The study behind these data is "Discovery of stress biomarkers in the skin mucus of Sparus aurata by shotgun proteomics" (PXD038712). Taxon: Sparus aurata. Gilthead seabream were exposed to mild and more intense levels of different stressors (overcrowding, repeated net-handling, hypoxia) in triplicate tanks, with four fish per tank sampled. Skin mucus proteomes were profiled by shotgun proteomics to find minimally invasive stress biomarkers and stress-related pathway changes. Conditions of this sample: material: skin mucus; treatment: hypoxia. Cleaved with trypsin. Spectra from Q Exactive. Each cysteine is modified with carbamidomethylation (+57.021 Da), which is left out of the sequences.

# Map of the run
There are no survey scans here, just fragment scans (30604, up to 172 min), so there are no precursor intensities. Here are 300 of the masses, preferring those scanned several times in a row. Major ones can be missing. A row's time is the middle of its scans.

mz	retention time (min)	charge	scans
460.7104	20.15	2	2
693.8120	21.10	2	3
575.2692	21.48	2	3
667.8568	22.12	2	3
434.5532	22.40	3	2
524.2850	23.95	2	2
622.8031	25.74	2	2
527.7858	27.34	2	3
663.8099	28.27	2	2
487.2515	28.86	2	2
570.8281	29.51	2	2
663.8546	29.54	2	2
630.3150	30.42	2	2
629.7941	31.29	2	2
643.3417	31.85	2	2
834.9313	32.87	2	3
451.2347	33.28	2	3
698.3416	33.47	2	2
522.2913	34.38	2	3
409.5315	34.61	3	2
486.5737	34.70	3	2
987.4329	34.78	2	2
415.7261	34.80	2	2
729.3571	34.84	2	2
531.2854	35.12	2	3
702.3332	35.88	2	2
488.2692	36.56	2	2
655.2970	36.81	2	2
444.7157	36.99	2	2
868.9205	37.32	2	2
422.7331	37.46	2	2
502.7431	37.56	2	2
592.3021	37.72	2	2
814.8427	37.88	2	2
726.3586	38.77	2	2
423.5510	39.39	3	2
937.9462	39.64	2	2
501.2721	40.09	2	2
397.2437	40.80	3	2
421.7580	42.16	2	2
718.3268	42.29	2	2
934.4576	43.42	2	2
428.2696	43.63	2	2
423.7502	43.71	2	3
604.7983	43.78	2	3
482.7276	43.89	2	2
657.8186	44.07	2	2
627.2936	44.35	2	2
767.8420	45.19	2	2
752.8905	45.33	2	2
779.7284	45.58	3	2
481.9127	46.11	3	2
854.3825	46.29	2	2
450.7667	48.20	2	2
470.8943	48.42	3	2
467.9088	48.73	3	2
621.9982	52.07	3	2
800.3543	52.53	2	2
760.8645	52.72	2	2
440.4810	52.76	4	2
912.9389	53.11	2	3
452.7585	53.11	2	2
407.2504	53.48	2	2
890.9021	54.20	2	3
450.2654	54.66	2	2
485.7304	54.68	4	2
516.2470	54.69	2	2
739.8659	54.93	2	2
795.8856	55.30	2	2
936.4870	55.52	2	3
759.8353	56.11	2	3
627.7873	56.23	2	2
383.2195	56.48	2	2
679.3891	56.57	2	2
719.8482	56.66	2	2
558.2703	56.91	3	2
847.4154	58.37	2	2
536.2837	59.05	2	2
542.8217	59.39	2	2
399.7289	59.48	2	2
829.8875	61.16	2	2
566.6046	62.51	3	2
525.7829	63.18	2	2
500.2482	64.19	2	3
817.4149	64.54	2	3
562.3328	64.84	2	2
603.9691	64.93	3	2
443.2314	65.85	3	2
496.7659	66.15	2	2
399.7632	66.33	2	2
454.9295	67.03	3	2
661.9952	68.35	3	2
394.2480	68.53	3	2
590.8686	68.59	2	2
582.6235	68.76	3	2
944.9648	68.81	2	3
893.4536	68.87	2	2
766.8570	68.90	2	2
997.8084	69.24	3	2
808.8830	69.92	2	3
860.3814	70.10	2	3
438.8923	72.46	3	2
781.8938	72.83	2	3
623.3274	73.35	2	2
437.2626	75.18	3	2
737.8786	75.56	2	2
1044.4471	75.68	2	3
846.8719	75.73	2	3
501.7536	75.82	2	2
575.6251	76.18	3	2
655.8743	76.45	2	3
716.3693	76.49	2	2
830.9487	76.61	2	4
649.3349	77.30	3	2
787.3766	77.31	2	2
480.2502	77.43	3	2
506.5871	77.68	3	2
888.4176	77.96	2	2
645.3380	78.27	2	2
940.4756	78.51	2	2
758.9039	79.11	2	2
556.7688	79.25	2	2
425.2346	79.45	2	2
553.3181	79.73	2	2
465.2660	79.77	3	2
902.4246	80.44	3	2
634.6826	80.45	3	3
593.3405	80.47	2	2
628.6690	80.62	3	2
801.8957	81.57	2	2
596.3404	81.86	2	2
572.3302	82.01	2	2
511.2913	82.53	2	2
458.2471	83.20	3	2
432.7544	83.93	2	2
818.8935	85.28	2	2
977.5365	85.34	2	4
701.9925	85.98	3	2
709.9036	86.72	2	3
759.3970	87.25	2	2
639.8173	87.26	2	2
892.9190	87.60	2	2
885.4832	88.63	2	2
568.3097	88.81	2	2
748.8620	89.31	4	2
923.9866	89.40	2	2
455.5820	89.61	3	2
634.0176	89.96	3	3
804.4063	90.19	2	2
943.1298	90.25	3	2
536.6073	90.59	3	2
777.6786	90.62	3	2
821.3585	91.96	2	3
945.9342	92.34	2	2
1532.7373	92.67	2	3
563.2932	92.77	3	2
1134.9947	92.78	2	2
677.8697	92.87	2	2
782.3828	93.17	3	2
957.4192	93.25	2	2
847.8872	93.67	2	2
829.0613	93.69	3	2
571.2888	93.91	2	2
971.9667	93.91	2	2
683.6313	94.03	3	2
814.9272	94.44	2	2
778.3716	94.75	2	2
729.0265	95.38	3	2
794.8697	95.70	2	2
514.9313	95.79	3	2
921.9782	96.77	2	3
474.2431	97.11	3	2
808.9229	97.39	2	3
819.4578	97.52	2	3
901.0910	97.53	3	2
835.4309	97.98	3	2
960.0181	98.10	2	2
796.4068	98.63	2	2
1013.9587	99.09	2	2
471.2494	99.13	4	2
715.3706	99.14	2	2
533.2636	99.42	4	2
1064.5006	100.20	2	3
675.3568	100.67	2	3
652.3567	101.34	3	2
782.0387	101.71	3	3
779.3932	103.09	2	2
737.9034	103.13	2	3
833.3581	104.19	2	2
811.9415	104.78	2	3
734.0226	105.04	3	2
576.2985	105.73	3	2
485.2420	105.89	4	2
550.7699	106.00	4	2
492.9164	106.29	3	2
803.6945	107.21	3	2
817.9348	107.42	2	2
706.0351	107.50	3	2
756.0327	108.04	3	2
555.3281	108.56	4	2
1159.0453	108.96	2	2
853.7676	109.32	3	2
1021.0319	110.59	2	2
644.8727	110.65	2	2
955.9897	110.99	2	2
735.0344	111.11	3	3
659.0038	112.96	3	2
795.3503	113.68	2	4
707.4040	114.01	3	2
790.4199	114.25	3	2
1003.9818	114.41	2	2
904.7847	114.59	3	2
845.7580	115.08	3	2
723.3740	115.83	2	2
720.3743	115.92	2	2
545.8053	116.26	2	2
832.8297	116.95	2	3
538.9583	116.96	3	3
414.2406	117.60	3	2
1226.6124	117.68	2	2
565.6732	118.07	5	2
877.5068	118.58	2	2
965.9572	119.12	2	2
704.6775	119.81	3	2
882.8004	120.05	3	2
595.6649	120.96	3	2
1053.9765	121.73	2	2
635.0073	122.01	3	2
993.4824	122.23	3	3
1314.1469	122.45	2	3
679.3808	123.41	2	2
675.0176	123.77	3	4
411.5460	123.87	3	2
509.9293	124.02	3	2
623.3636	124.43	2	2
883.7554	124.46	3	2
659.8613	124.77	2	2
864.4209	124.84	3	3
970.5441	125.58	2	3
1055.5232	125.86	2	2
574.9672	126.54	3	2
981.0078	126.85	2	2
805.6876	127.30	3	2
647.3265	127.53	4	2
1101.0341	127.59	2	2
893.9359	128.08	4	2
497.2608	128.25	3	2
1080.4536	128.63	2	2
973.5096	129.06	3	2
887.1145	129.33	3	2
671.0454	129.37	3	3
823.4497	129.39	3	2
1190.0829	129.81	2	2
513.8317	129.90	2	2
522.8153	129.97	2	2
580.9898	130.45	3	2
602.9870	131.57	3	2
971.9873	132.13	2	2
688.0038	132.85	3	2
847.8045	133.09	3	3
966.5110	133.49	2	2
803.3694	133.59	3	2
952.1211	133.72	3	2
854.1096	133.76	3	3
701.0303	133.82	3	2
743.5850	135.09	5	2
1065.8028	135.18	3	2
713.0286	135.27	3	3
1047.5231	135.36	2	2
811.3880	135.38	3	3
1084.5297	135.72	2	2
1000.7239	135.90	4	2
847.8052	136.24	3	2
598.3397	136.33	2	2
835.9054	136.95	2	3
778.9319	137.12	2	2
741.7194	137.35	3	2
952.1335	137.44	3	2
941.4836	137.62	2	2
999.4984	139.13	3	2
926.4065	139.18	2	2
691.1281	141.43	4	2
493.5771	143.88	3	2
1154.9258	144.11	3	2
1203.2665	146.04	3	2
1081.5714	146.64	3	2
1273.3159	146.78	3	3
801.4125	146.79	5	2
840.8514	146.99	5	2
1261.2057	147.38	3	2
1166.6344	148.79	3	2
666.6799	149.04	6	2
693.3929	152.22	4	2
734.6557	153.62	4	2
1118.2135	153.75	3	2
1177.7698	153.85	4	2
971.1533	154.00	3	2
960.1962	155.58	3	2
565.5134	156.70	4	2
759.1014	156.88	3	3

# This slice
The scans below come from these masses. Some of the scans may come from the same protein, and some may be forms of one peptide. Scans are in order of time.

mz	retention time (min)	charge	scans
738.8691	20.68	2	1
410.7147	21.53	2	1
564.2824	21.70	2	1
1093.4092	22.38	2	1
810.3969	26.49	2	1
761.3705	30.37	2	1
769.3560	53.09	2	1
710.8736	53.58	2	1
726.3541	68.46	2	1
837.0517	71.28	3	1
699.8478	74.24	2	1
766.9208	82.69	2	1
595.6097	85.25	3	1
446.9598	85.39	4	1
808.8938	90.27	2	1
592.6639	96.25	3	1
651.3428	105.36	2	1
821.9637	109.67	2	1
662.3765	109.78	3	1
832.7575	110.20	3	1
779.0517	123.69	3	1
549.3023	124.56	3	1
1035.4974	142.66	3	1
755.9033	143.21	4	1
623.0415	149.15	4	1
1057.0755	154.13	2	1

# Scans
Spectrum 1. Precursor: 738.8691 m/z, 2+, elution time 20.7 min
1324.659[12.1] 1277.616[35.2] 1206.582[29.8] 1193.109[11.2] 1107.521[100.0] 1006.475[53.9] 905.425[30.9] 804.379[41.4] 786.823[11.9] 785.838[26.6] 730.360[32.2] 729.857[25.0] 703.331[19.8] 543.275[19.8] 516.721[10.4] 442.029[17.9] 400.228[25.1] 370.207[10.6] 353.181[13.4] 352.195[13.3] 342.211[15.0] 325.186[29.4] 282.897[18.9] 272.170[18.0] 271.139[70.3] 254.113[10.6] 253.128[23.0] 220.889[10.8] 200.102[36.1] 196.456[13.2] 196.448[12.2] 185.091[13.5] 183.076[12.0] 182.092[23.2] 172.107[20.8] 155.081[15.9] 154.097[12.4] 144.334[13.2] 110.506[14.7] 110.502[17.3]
Rank 1: QAAVTTTTTSDQPR
Certainty: 99%
Source protein: Zinc finger protein 574 (znf574, A0A671WC97)
Labelled peaks: y2 at 272.170, y3 at 400.228, y6 at 703.331, y7 at 804.379, y8 at 905.425, y9 at 1006.475, y10 at 1107.521, y11 at 1206.582, y12 at 1277.616, b2 at 200.102, b3 at 271.139, b4 at 370.207, b2-H2O at 182.092, b2-NH3 at 183.076, b3-H2O at 253.128, b3-NH3 at 254.113, b4-H2O at 352.195, b4-NH3 at 353.181, a2 at 172.107, a4 at 342.211, precursor-H2O++ at 729.857, precursor-H2O++ M+1 at 730.360

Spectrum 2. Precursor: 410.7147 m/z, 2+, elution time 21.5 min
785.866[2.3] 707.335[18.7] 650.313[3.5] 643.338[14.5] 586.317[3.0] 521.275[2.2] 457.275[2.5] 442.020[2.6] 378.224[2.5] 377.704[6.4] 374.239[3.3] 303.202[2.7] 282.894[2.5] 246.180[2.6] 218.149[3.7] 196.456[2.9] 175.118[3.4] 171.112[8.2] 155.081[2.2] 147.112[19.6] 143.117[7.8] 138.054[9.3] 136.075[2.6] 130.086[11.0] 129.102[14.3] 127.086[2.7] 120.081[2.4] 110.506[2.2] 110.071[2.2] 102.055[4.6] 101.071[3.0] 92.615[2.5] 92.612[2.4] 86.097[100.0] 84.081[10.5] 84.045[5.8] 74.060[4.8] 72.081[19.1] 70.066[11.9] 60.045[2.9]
Rank 1: LGEM(+15.99)AGVK
Certainty: 99%
Source protein: Sarcosine dehydrogenase, mitochondrial (SARDH, A0A671X3W7)
Labelled peaks: y1 at 147.112, y2 at 246.180, y3 at 303.202, y4 at 374.239, y5 at 521.275, y6 at 650.313, y7 at 707.335, b2 at 171.112, y1-H2O at 129.102, y1-NH3 at 130.086, y5-CH4SO at 457.275, y6-CH4SO at 586.317, y7-CH4SO at 643.338, a2 at 143.117, immonium V at 72.081, immonium E-H2O at 84.045, immonium K-NH3 at 84.081, immonium L/I at 86.097, immonium E at 102.055

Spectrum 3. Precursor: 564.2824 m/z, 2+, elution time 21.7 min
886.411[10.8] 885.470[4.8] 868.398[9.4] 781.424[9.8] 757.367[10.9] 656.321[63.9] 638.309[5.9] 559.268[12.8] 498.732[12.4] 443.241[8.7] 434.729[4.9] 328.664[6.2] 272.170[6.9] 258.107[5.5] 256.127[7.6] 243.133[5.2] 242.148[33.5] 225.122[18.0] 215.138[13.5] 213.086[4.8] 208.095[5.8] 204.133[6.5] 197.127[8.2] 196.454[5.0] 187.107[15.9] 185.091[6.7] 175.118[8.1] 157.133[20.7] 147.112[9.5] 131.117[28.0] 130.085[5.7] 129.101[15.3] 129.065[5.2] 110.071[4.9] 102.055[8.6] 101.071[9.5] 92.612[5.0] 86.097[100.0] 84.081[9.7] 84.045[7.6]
Rank 1: LQETPPEEGK
Certainty: 99%
Source protein: Cleavage and polyadenylation specificity factor subunit 1 (CPSF1, A0A671UN50)
Labelled peaks: y1 at 147.112, y2 at 204.133, y5 at 559.268, y6 at 656.321, y6++ at 328.664, y7 at 757.367, y8 at 886.411, b2 at 242.148, y1-H2O at 129.101, y1-NH3 at 130.085, y2-NH3 at 187.107, y6-H2O at 638.309, y8-H2O at 868.398, y9-H2O++ at 498.732, b2-NH3 at 225.122, internal QE at 258.107, immonium E-H2O at 84.045, immonium K-NH3 at 84.081, immonium L/I at 86.097, immonium Q at 101.071, immonium E at 102.055

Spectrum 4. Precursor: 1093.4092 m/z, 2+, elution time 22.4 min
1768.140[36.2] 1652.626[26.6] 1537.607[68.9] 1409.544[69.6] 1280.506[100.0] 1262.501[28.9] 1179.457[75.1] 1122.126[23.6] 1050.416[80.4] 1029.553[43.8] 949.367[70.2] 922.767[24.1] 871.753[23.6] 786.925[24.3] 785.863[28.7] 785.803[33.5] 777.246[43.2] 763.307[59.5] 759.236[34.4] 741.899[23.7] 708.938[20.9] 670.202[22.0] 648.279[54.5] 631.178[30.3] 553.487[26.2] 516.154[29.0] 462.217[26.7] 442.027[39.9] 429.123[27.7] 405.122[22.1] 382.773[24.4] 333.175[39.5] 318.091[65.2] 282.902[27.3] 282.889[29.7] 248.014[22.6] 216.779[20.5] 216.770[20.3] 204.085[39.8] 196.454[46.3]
Rank 1: SDDSEDGAETETGEDGEEGEK
Certainty: 99%
Source protein: Cleavage and polyadenylation specificity factor subunit 1 (CPSF1, A0A671UN50)
Labelled peaks: y3 at 333.175, y4 at 462.217, y6 at 648.279, y7 at 763.307, y9 at 949.367, y10 at 1050.416, y11 at 1179.457, y12 at 1280.506, y13 at 1409.544, y15 at 1537.607, y16 at 1652.626, b3 at 318.091, b4 at 405.122, b8 at 777.246, y12-H2O at 1262.501, b5-H2O at 516.154, b6-H2O at 631.178, b8-H2O at 759.236

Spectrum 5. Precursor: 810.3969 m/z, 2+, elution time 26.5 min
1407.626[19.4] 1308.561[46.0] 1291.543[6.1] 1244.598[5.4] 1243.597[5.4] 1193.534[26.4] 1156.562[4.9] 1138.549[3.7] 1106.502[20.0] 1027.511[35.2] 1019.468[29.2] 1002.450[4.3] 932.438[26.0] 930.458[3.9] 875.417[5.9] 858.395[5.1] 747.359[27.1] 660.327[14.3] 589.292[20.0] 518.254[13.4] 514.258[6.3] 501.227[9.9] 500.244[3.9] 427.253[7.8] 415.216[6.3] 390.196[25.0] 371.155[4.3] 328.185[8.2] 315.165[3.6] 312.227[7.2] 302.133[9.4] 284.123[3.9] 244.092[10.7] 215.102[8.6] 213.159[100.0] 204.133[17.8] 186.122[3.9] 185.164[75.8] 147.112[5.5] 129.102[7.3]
Rank 1: VLVDSSSGQSAAQGEGK
Certainty: 99%
Source protein: Cleavage and polyadenylation specificity factor subunit 1 (CPSF1, A0A671UN50)
Labelled peaks: y1 at 147.112, y2 at 204.133, y4 at 390.196, y5 at 518.254, y6 at 589.292, y7 at 660.327, y8 at 747.359, y9 at 875.417, y10 at 932.438, y11 at 1019.468, y12 at 1106.502, y13 at 1193.534, y14 at 1308.561, y15 at 1407.626, b2 at 213.159, b3 at 312.227, b4 at 427.253, y1-H2O at 129.102, y2-H2O at 186.122, y3-H2O at 315.165, y5-H2O at 500.244, y5-NH3 at 501.227, y9-NH3 at 858.395, y11-NH3 at 1002.450, y14-NH3 at 1291.543, a2 at 185.164, internal VD at 215.102, internal GEG at 244.092, internal VDS-H2O at 284.123, internal VDS at 302.133, internal LVD at 328.185, internal LVDS at 415.216

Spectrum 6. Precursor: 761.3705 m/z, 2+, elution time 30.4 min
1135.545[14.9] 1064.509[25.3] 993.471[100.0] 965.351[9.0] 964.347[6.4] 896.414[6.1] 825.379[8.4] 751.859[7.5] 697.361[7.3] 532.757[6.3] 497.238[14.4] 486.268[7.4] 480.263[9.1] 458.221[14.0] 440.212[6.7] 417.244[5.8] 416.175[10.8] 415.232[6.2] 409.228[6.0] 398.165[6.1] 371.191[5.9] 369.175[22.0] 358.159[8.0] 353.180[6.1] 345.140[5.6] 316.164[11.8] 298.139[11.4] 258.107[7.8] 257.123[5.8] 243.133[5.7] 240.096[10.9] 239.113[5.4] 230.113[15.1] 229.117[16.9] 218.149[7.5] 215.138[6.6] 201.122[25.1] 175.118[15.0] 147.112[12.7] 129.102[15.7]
Rank 1: DISAAAPASEEAPHR
Certainty: 99%
Source protein: Lectin, mannose-binding, 1 (LMAN1, A0A671VGK8)
Labelled peaks: y1 at 175.118, y3 at 409.228, y4 at 480.263, y7 at 825.379, y8 at 896.414, y9 at 993.471, y9++ at 497.238, y10 at 1064.509, y10++ at 532.757, y11 at 1135.545, b2 at 229.117, b5 at 458.221, b3-H2O at 298.139, b4-H2O at 369.175, b5-H2O at 440.212, a2 at 201.122, internal SAA at 230.113

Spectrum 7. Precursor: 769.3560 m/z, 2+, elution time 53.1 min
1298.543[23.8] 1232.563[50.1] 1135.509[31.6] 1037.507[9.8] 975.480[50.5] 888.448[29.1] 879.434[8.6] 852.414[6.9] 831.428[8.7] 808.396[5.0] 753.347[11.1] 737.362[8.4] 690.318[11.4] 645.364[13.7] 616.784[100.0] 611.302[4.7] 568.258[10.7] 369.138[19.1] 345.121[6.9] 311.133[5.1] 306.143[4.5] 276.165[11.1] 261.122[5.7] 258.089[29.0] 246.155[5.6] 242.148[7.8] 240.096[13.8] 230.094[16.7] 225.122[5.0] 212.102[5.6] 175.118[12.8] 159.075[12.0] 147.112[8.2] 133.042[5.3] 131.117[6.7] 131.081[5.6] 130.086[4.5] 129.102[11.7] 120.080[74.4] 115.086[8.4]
Rank 1: SAFPCSGGESQALAR
Certainty: 99%
Source protein: Cryptochrome DASH (cry-dash, A0A671XST7)
Labelled peaks: y1 at 175.118, y2 at 246.155, y6 at 645.364, y8 at 831.428, y9 at 888.448, y10 at 975.480, y11 at 1135.509, y11++ at 568.258, y12 at 1232.563, y12++ at 616.784, y13++ at 690.318, b2 at 159.075, b3 at 306.143, a2 at 131.081, internal PC-CO at 230.094, internal PC at 258.089, internal PCS at 345.121, immonium F at 120.080, immonium C(cam) at 133.042

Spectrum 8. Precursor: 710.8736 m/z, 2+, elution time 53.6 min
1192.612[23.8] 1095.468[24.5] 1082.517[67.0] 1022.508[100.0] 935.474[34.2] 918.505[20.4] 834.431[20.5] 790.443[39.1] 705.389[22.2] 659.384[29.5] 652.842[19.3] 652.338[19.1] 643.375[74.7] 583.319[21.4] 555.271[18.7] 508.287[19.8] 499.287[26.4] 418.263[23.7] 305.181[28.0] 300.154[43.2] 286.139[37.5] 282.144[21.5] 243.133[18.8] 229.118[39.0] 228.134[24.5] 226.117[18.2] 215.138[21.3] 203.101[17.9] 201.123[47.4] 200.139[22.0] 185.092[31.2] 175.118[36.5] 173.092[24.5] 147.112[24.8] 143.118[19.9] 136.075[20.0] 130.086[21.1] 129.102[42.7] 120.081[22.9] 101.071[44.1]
Rank 1: TTTAQQFPQIGTK
Certainty: 99%
Source protein: Uncharacterized LOC115597384 (LOC115597384, A0A671XKX3)
Labelled peaks: y1 at 147.112, y3 at 305.181, y4 at 418.263, y6 at 643.375, y7 at 790.443, y8 at 918.505, b2 at 203.101, y1-H2O at 129.102, y1-NH3 at 130.086, b2-H2O at 185.092, b3-H2O at 286.139, immonium Q at 101.071, immonium F at 120.081

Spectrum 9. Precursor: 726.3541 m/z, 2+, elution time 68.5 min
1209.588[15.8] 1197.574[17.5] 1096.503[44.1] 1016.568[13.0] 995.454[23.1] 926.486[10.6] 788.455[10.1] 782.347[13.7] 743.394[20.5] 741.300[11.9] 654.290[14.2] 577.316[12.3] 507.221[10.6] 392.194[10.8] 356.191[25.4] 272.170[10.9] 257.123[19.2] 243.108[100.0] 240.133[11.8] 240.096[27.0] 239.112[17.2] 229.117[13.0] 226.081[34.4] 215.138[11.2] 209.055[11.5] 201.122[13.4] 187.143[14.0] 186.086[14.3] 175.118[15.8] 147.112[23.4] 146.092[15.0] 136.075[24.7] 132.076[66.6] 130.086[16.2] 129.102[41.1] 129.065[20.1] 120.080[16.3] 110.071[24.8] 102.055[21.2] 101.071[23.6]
Rank 1: NQITGGVQFDNMK
Certainty: 99%
Source protein: Sulfotransferase (LOC115584909, A0A671VM62)
Labelled peaks: y1 at 147.112, y3 at 392.194, y4 at 507.221, y5 at 654.290, y6 at 782.347, y9 at 995.454, y10 at 1096.503, y11 at 1209.588, b2 at 243.108, b3 at 356.191, y1-H2O at 129.102, y1-NH3 at 130.086, b2-NH3 at 226.081, internal IT-CO at 187.143, internal IT at 215.138, immonium Q at 101.071, immonium F at 120.080

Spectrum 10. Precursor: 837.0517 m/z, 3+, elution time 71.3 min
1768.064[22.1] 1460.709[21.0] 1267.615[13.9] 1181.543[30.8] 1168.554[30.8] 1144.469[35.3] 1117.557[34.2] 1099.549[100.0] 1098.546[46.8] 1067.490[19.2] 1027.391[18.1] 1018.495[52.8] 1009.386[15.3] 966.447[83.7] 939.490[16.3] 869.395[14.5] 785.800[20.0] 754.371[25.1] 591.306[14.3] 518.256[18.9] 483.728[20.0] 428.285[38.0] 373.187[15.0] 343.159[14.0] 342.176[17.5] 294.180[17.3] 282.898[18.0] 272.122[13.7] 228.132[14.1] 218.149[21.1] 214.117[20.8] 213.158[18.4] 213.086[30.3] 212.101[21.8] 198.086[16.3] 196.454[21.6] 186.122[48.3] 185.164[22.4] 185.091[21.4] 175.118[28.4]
Rank 1: ETESATHDSSVLANTPDYSSEIR
Certainty: 90%
Source protein: Serine/arginine-rich splicing factor 3-like (LOC115582826, A0A671XJF3)
Labelled peaks: y1 at 175.118, y5 at 591.306, y6 at 754.371, y7 at 869.395, y8 at 966.447, y8++ at 483.728, y9 at 1067.490, y10 at 1181.543, b11 at 1144.469, b2-H2O at 213.086, b10-H2O at 1027.391

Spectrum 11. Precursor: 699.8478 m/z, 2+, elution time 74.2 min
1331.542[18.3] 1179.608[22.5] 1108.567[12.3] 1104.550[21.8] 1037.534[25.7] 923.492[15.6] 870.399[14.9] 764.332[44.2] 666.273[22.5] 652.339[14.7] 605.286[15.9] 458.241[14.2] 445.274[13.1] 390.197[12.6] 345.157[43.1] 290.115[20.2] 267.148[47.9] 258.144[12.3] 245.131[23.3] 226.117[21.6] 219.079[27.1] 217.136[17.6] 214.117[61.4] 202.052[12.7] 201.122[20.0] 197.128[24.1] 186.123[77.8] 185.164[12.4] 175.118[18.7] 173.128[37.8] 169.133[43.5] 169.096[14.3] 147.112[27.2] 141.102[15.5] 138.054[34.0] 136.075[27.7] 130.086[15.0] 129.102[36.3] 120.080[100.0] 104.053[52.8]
Rank 1: AM(+15.99)AANSALSGYGIR isolated at M+1
Certainty: 90%
Source protein: 15-hydroxyprostaglandin dehydrogenase [NAD(+)] (zgc:56585, A0A671YDM0)
Labelled peaks: y1 at 175.118, y6 at 652.339, y9 at 923.492, y10 at 1037.534, y11 at 1108.567, y12 at 1179.608, b2 at 219.079, b3 at 290.115, b3-CH4SO at 226.117, internal LSG at 258.144, immonium M at 104.053, immonium Y at 136.075
Looks chimeric with: NVMLLPVGSSDDGAHSQNEK (3+), giving y1 at 147.112, b2 at 214.117, b3 at 345.157, y3 at 390.197, b4 at 458.241, y5 at 605.286, y8 at 870.399, y13 at 1331.542

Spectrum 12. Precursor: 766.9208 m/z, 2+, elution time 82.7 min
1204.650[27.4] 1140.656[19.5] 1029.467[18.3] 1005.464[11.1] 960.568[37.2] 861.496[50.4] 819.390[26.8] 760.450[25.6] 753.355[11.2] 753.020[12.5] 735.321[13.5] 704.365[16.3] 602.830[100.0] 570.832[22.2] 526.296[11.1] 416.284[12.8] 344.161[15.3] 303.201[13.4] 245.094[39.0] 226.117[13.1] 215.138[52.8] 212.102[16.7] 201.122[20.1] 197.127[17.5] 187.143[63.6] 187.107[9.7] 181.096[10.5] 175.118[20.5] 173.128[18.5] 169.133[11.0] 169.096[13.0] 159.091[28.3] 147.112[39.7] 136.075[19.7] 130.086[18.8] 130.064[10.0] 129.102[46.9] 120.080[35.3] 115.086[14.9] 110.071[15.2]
Rank 1: no reliable match

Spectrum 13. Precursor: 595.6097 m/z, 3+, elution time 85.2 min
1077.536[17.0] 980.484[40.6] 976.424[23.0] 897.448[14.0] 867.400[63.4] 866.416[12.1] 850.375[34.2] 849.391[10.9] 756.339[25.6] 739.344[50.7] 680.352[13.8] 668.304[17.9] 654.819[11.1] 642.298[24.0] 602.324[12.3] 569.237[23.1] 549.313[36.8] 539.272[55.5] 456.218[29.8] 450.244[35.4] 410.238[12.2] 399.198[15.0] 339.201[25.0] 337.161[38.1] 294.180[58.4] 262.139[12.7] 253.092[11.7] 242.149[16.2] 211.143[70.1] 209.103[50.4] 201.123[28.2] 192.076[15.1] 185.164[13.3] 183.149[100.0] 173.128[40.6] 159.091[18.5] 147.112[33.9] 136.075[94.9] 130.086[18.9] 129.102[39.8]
Rank 1: AHQLVMEGYNWGHDK
Certainty: 99%
Source protein: Serine/threonine-protein phosphatase (LOC115581371, A0A671UL29)
Labelled peaks: y1 at 147.112, y2 at 262.139, y3 at 399.198, y4 at 456.218, y5 at 642.298, y6 at 756.339, y8 at 976.424, b2 at 209.103, b3 at 337.161, b4 at 450.244, b5 at 549.313, b6 at 680.352, b8 at 866.416, y1-H2O at 129.102, y1-NH3 at 130.086, b8-NH3 at 849.391, internal QL at 242.149, internal HD at 253.092, immonium Y at 136.075, immonium W at 159.091

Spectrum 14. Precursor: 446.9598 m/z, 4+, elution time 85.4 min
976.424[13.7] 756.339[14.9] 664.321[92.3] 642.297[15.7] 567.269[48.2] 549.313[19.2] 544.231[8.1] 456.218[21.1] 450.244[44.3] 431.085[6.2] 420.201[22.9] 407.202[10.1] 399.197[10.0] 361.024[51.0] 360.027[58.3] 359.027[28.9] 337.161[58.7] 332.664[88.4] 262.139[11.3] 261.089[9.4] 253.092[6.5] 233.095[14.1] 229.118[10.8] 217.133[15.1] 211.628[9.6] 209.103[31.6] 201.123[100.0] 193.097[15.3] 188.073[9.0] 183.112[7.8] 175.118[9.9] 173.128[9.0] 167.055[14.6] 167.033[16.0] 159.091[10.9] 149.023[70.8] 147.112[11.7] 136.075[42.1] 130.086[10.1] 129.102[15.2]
Same neutral mass as scan 13, at another charge and at about the same time. Recurring here: that scan's b5, y1, y2, y3, y4, y5, y6 and y8.
Rank 1: AHQLVMEGYNWGHDK
Certainty: 99%
Source protein: Serine/threonine-protein phosphatase (LOC115581371, A0A671UL29)
Labelled peaks: y1 at 147.112, y2 at 262.139, y3 at 399.197, y4 at 456.218, y5 at 642.297, y6 at 756.339, y8 at 976.424, b2 at 209.103, b3 at 337.161, b4 at 450.244, b5 at 549.313, y1-H2O at 129.102, y1-NH3 at 130.086, y9-H2O++ at 544.231, immonium Y at 136.075, immonium W at 159.091

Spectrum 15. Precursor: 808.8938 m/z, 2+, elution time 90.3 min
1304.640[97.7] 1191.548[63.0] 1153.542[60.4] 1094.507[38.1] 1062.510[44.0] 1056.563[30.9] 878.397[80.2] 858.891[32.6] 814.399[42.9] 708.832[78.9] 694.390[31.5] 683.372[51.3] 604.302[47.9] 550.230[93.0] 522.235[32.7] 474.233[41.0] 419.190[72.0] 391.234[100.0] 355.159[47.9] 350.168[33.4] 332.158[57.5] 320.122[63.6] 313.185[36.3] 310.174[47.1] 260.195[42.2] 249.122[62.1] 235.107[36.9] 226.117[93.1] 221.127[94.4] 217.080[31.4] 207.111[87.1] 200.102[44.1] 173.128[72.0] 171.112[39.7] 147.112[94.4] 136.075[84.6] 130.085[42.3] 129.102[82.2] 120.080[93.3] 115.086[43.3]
Rank 1: SLPQEYDTPLYYK
Certainty: 99%
Source protein: protein-histidine N-methyltransferase (SETD3, A0A671XGC4)
Labelled peaks: y1 at 147.112, y2 at 310.174, y5 at 683.372, y8 at 1062.510, y9 at 1191.548, y11++ at 708.832, y1-H2O at 129.102, y1-NH3 at 130.085, a2 at 173.128, internal PQE at 355.159, immonium Y at 136.075

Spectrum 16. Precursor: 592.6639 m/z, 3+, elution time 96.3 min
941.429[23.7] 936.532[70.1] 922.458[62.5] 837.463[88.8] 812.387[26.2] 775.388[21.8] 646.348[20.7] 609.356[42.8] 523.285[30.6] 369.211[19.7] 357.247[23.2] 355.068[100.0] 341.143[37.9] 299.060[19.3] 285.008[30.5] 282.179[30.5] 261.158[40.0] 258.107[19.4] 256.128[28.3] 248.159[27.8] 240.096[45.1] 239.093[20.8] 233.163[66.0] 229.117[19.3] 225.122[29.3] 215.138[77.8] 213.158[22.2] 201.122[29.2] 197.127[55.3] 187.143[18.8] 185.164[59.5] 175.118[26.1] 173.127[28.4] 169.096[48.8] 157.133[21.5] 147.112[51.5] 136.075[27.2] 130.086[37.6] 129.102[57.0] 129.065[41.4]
Rank 1: EQTLSPAIVGGLHNIAR
Certainty: 90%
Source protein: Protein transport protein Sec31A (SEC31A, A0A671WPR0)
Labelled peaks: y1 at 175.118, y8 at 837.463, y9 at 936.532, y12++ at 609.356, b2 at 258.107, b2-H2O at 240.096, b3-H2O at 341.143, internal SPA at 256.128, internal PAI at 282.179, internal LSPA at 369.211

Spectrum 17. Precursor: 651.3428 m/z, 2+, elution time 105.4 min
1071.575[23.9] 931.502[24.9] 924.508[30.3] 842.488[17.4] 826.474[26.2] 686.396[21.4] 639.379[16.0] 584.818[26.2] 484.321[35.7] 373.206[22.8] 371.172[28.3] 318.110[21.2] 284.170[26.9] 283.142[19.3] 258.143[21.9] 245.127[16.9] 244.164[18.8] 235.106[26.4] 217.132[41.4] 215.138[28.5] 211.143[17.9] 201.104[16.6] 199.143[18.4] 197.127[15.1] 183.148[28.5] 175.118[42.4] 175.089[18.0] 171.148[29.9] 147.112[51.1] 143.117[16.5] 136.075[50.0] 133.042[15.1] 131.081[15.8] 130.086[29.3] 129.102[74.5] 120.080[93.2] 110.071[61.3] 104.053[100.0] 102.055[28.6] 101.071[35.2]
Rank 1: CPLSLQDLVEK
Certainty: 60%
Close rivals: QQKRLQDEEK (confidence 10%)
Source protein: Protein transport protein Sec31A (SEC31A, A0A671WPR0), if the peptide is right
Labelled peaks (first sequence): y1 at 147.112, y8 at 931.502, b3 at 371.172, y1-H2O at 129.102, y1-NH3 at 130.086, y2-H2O at 258.143, y7-H2O at 826.474, a1 at 133.042, immonium Q at 101.071, immonium E at 102.055

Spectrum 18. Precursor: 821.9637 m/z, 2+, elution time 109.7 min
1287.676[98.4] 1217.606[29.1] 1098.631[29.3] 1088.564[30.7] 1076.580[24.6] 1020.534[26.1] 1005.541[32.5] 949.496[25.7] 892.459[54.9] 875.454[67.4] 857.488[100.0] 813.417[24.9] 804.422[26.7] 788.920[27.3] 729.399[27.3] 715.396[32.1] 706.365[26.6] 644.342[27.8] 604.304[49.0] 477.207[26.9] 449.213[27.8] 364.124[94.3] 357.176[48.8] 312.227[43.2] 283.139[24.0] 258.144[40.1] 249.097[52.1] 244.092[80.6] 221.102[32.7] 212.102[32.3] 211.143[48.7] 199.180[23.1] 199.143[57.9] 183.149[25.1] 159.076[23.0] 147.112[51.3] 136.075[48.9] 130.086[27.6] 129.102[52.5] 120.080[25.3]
Rank 1: SAVSTVAAVPGMGVGLVK
Certainty: 90%
Source protein: Transmembrane protein 263 (TMEM263, A0A671XP41)
Labelled peaks: y1 at 147.112, y9 at 857.488, y12 at 1098.631, b2 at 159.076, b3 at 258.144, y1-H2O at 129.102, y1-NH3 at 130.086
Looks chimeric with: QDLPNALSVTELTDK (2+), giving b2 at 244.092, b3 at 357.176, y6 at 706.365, y8 at 892.459, y9 at 1005.541, y10 at 1076.580, y12 at 1287.676

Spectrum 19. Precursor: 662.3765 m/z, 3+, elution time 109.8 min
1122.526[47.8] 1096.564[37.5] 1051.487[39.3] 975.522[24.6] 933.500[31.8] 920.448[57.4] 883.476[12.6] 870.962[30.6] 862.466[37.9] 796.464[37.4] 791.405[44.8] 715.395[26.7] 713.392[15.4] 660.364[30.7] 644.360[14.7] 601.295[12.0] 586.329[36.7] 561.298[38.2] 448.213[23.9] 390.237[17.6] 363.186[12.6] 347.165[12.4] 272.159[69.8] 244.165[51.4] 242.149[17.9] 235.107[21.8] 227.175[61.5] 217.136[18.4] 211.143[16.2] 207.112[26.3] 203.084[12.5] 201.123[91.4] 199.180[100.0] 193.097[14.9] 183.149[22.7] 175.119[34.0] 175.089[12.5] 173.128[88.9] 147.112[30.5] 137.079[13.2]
Rank 1: APVDRPLPEITPLPGSLGR
Certainty: 60%
Source protein: RNA-binding protein 6-like (rbm6, A0A671XGX2), if the peptide is right
Labelled peaks: y1 at 175.119, y6 at 586.329, y8 at 796.464, b9 at 975.522, y14-NH3++ at 715.395

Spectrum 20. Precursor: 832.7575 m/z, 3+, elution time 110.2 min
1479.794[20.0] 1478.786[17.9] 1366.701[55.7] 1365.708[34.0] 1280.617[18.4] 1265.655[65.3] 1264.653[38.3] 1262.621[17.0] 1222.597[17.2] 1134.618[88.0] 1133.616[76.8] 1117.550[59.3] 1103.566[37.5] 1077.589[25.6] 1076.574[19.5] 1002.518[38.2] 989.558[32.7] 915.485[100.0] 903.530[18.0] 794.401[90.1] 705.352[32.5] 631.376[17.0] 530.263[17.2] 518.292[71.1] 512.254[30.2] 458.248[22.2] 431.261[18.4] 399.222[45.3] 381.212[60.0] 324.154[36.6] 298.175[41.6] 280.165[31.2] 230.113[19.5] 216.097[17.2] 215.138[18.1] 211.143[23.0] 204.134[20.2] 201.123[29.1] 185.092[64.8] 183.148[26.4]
Rank 1: APASGPAELPPEYLTSPLSQQSQK
Certainty: 90%
Source protein: Hepatocyte growth factor-regulated tyrosine kinase substrate (HGS, A0A671YZG8)
Labelled peaks: y6 at 705.352, y8 at 915.485, y8++ at 458.248, y9 at 1002.518, y10 at 1103.566, b9 at 794.401, b12 at 1117.550, b13 at 1280.617, internal ASG at 216.097, internal PPE at 324.154
Looks chimeric with: SPLTMGSSGTLISNLGK (2+), giving b2 at 185.092, y2 at 204.134, b3 at 298.175, b4 at 399.222, y4 at 431.261, y5 at 518.292, b5 at 530.263, y6 at 631.376, y10 at 989.558, y12 at 1133.616, y13 at 1264.653, y14 at 1365.708, y15 at 1478.786

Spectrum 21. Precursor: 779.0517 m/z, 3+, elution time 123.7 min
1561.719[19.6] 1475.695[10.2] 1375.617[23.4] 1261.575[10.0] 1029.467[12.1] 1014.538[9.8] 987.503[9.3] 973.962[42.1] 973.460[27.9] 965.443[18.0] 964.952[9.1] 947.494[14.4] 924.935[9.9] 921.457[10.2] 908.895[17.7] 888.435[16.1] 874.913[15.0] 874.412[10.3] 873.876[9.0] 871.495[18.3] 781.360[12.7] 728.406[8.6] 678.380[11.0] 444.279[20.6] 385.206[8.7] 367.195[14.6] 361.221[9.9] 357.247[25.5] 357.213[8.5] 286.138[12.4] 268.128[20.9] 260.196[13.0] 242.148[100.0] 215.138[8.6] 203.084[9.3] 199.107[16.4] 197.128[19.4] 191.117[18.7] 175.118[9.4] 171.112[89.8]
Rank 1: unknown

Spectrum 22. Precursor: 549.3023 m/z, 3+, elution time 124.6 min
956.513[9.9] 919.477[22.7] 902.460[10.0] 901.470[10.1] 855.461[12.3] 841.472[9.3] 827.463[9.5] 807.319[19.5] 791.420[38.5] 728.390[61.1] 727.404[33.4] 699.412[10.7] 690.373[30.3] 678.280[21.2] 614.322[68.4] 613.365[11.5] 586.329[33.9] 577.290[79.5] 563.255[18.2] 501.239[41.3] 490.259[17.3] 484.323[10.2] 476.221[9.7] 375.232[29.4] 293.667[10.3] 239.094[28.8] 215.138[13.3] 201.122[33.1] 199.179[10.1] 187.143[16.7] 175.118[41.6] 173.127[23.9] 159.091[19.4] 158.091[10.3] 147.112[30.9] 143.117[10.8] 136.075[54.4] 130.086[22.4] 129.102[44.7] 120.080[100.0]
Rank 1: SREQILQTLSDLSR
Certainty: 99%
Source protein: Exocyst complex component Sec8 (EXOC4, A0A671Z1S1)
Labelled peaks: y1 at 175.118, y3 at 375.232, y4 at 490.259, y5 at 577.290, y6 at 690.373, y7 at 791.420, y8 at 919.477, b4 at 501.239, b5 at 614.322, b6 at 727.404, b7 at 855.461, b8 at 956.513, y1-NH3 at 158.091, y8-H2O at 901.470, y8-NH3 at 902.460, a5 at 586.329, a6 at 699.412, a7 at 827.463, internal LS-CO at 173.127, internal TL-CO at 187.143, internal LS at 201.122, internal TL at 215.138

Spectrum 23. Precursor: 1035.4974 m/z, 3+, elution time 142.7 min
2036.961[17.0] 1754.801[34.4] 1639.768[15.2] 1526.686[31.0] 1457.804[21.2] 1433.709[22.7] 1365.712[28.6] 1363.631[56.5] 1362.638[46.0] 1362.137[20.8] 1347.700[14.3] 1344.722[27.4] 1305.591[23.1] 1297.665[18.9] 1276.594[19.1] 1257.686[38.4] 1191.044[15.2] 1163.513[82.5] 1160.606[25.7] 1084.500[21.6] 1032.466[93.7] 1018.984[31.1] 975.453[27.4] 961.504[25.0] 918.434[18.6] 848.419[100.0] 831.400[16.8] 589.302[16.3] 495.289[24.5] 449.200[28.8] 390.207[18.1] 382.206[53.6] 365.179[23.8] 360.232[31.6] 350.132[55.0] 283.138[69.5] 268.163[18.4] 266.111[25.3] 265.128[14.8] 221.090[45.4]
Rank 1: NPAVLSAAGFDGHIDIYSIMGGSNQAQSQR
Certainty: 99%
Source protein: Protein transport protein Sec31A (SEC31A, A0A671WPR0)
Labelled peaks: y3 at 390.207, y5 at 589.302, y7 at 831.400, y8 at 918.434, y9 at 975.453, y10 at 1032.466, y11 at 1163.513, y12 at 1276.594, y13 at 1363.631, y14 at 1526.686, y15 at 1639.768, y16 at 1754.801, y22++ at 1191.044, y25++ at 1305.591, y26++ at 1362.137, b3 at 283.138, b4 at 382.206, b5 at 495.289, b3-H2O at 265.128, b3-NH3 at 266.111, b4-NH3 at 365.179, internal PAV at 268.163, y26++ M+1 at 1362.638

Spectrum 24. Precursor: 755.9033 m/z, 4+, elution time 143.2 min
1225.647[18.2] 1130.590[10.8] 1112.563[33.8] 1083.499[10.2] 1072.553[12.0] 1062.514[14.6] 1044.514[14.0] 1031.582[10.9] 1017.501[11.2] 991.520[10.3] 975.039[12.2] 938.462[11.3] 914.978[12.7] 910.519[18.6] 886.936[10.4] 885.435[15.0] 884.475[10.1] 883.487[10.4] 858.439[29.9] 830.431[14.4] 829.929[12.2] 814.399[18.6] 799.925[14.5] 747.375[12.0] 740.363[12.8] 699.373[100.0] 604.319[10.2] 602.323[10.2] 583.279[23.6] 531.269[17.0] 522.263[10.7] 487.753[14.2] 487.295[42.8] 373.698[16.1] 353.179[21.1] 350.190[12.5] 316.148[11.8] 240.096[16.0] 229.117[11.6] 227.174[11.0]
Rank 1: QQLVSAHLDSLLGPQAHINLADPDGALAR
Certainty: 90%
Source protein: Dynactin 2 (p50) (DCTN2, A0A671Y654)
Labelled peaks: y5 at 487.295, y6 at 602.323, y7 at 699.373, y7++ at 350.190, y8 at 814.399, y9 at 885.435, y11 at 1112.563, y12 at 1225.647, y16++ at 829.929, y17++ at 858.439, y18++ at 914.978, y21++ at 1072.553, y12-H2O++ at 604.319, b2-NH3 at 240.096, b3-NH3 at 353.179, b7-NH3 at 747.375, b7-H2O++ at 373.698, b9-H2O++ at 487.753, b10-NH3 at 1062.514, b10-H2O++ at 531.269, internal LL at 227.174, internal LD at 229.117, internal LDS at 316.148, y16++ M+1 at 830.431

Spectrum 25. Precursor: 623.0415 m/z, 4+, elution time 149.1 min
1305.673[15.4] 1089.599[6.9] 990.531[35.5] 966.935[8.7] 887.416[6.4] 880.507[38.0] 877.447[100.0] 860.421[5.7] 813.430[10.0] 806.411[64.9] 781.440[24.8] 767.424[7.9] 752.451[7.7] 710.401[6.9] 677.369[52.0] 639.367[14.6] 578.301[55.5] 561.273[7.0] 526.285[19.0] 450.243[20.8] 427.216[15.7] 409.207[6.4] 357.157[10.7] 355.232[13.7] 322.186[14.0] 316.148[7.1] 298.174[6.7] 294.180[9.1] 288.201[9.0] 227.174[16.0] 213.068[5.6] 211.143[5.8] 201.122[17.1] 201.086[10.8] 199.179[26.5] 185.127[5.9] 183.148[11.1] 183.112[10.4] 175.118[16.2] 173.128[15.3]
Rank 1: CPVTVCGDVHGQFHDLMELFK
Certainty: 60%
Source protein: Serine/threonine-protein phosphatase (LOC115581371, A0A671UL29), if the peptide is right
Labelled peaks: y2 at 294.180, y16++ at 966.935, b3 at 357.157, y7-H2O at 877.447
Looks chimeric with: LLQPISEVIAEVQQFR (3+), giving y1 at 175.118, b2 at 227.174, y2 at 322.186, b3 at 355.232, y3 at 450.243, y4 at 578.301, y5 at 677.369, b7 at 781.440, y6 at 806.411, y8 at 990.531, y9 at 1089.599, y11 at 1305.673

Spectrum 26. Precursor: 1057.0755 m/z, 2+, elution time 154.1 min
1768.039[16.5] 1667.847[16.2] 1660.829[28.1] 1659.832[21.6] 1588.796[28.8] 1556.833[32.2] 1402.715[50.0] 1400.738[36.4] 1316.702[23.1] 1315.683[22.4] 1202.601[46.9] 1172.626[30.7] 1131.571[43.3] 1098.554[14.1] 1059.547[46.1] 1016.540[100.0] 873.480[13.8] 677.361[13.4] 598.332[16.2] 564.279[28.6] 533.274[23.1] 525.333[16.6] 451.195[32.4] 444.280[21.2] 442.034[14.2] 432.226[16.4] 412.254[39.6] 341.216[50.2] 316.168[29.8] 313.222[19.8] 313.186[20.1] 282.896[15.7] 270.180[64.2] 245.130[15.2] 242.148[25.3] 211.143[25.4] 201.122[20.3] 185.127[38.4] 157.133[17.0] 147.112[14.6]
Rank 1: GVLAIAWSLADPELLLSCGK
Certainty: 99%
Source protein: Protein transport protein Sec31A (SEC31A, A0A671WPR0)
Labelled peaks: y1 at 147.112, y4 at 451.195, y5 at 564.279, y6 at 677.361, y9 at 1016.540, y10 at 1131.571, y11 at 1202.601, y12 at 1315.683, y13 at 1402.715, y14 at 1588.796, y15 at 1659.832, b3 at 270.180, b4 at 341.216, b6 at 525.333, a4 at 313.222, internal LA-CO at 157.133, internal LA at 185.127, internal SL at 201.122, y15 M+1 at 1660.829

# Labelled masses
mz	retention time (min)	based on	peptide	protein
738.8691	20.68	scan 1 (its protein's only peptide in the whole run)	QAAVTTTTTSDQPR	znf574 (rests on one peptide)
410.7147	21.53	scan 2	LGEM(+15.99)AGVK	SARDH
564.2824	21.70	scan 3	LQETPPEEGK	CPSF1
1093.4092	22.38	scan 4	SDDSEDGAETETGEDGEEGEK	CPSF1
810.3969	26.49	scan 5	VLVDSSSGQSAAQGEGK	CPSF1
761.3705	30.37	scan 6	DISAAAPASEEAPHR	LMAN1
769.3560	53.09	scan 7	SAFPCSGGESQALAR	cry-dash
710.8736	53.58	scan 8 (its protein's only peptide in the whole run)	TTTAQQFPQIGTK	Uncharacterized LOC115597384 (A0A671XKX3) (rests on one peptide)
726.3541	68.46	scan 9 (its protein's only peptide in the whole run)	NQITGGVQFDNMK	Sulfotransferase (A0A671VM62) (rests on one peptide)
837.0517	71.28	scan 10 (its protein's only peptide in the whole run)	ETESATHDSSVLANTPDYSSEIR	Serine/arginine-rich splicing factor 3-like (A0A671XJF3) (rests on one peptide)
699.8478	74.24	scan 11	AM(+15.99)AANSALSGYGIR isolated at M+1	15-hydroxyprostaglandin dehydrogenase [NAD(+)] (A0A671YDM0)
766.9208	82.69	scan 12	not assigned	-
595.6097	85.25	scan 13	AHQLVMEGYNWGHDK	Serine/threonine-protein phosphatase (A0A671UL29)
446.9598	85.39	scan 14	AHQLVMEGYNWGHDK	Serine/threonine-protein phosphatase (A0A671UL29)
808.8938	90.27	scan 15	SLPQEYDTPLYYK	SETD3
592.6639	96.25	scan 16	EQTLSPAIVGGLHNIAR	SEC31A
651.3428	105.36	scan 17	CPLSLQDLVEK (uncertain)	SEC31A, if the peptide is right
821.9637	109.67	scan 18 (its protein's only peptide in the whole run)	SAVSTVAAVPGMGVGLVK	TMEM263 (rests on one peptide)
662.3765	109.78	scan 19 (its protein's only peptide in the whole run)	APVDRPLPEITPLPGSLGR (uncertain)	rbm6, if the peptide is right (rests on one peptide)
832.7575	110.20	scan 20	APASGPAELPPEYLTSPLSQQSQK	HGS
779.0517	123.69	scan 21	not assigned	-
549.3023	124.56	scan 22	SREQILQTLSDLSR	EXOC4
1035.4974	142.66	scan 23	NPAVLSAAGFDGHIDIYSIMGGSNQAQSQR	SEC31A
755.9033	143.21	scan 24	QQLVSAHLDSLLGPQAHINLADPDGALAR	DCTN2
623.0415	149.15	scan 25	CPVTVCGDVHGQFHDLMELFK (uncertain)	Serine/threonine-protein phosphatase (A0A671UL29), if the peptide is right
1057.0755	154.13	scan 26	GVLAIAWSLADPELLLSCGK	SEC31A

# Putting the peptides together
- Scans 3, 4 and 5: 3 peptides of Cleavage and polyadenylation specificity factor subunit 1 (CPSF1, A0A671UN50). These scans cover residues 400-409, 555-575 and 847-863 of its 1474 residues.
- Scans 16, 23 and 26: 3 peptides of Protein transport protein Sec31A (SEC31A, A0A671WPR0). These scans cover residues 262-281, 315-344 and 1402-1418 of its 1463 residues. Scan 17 may belong here too.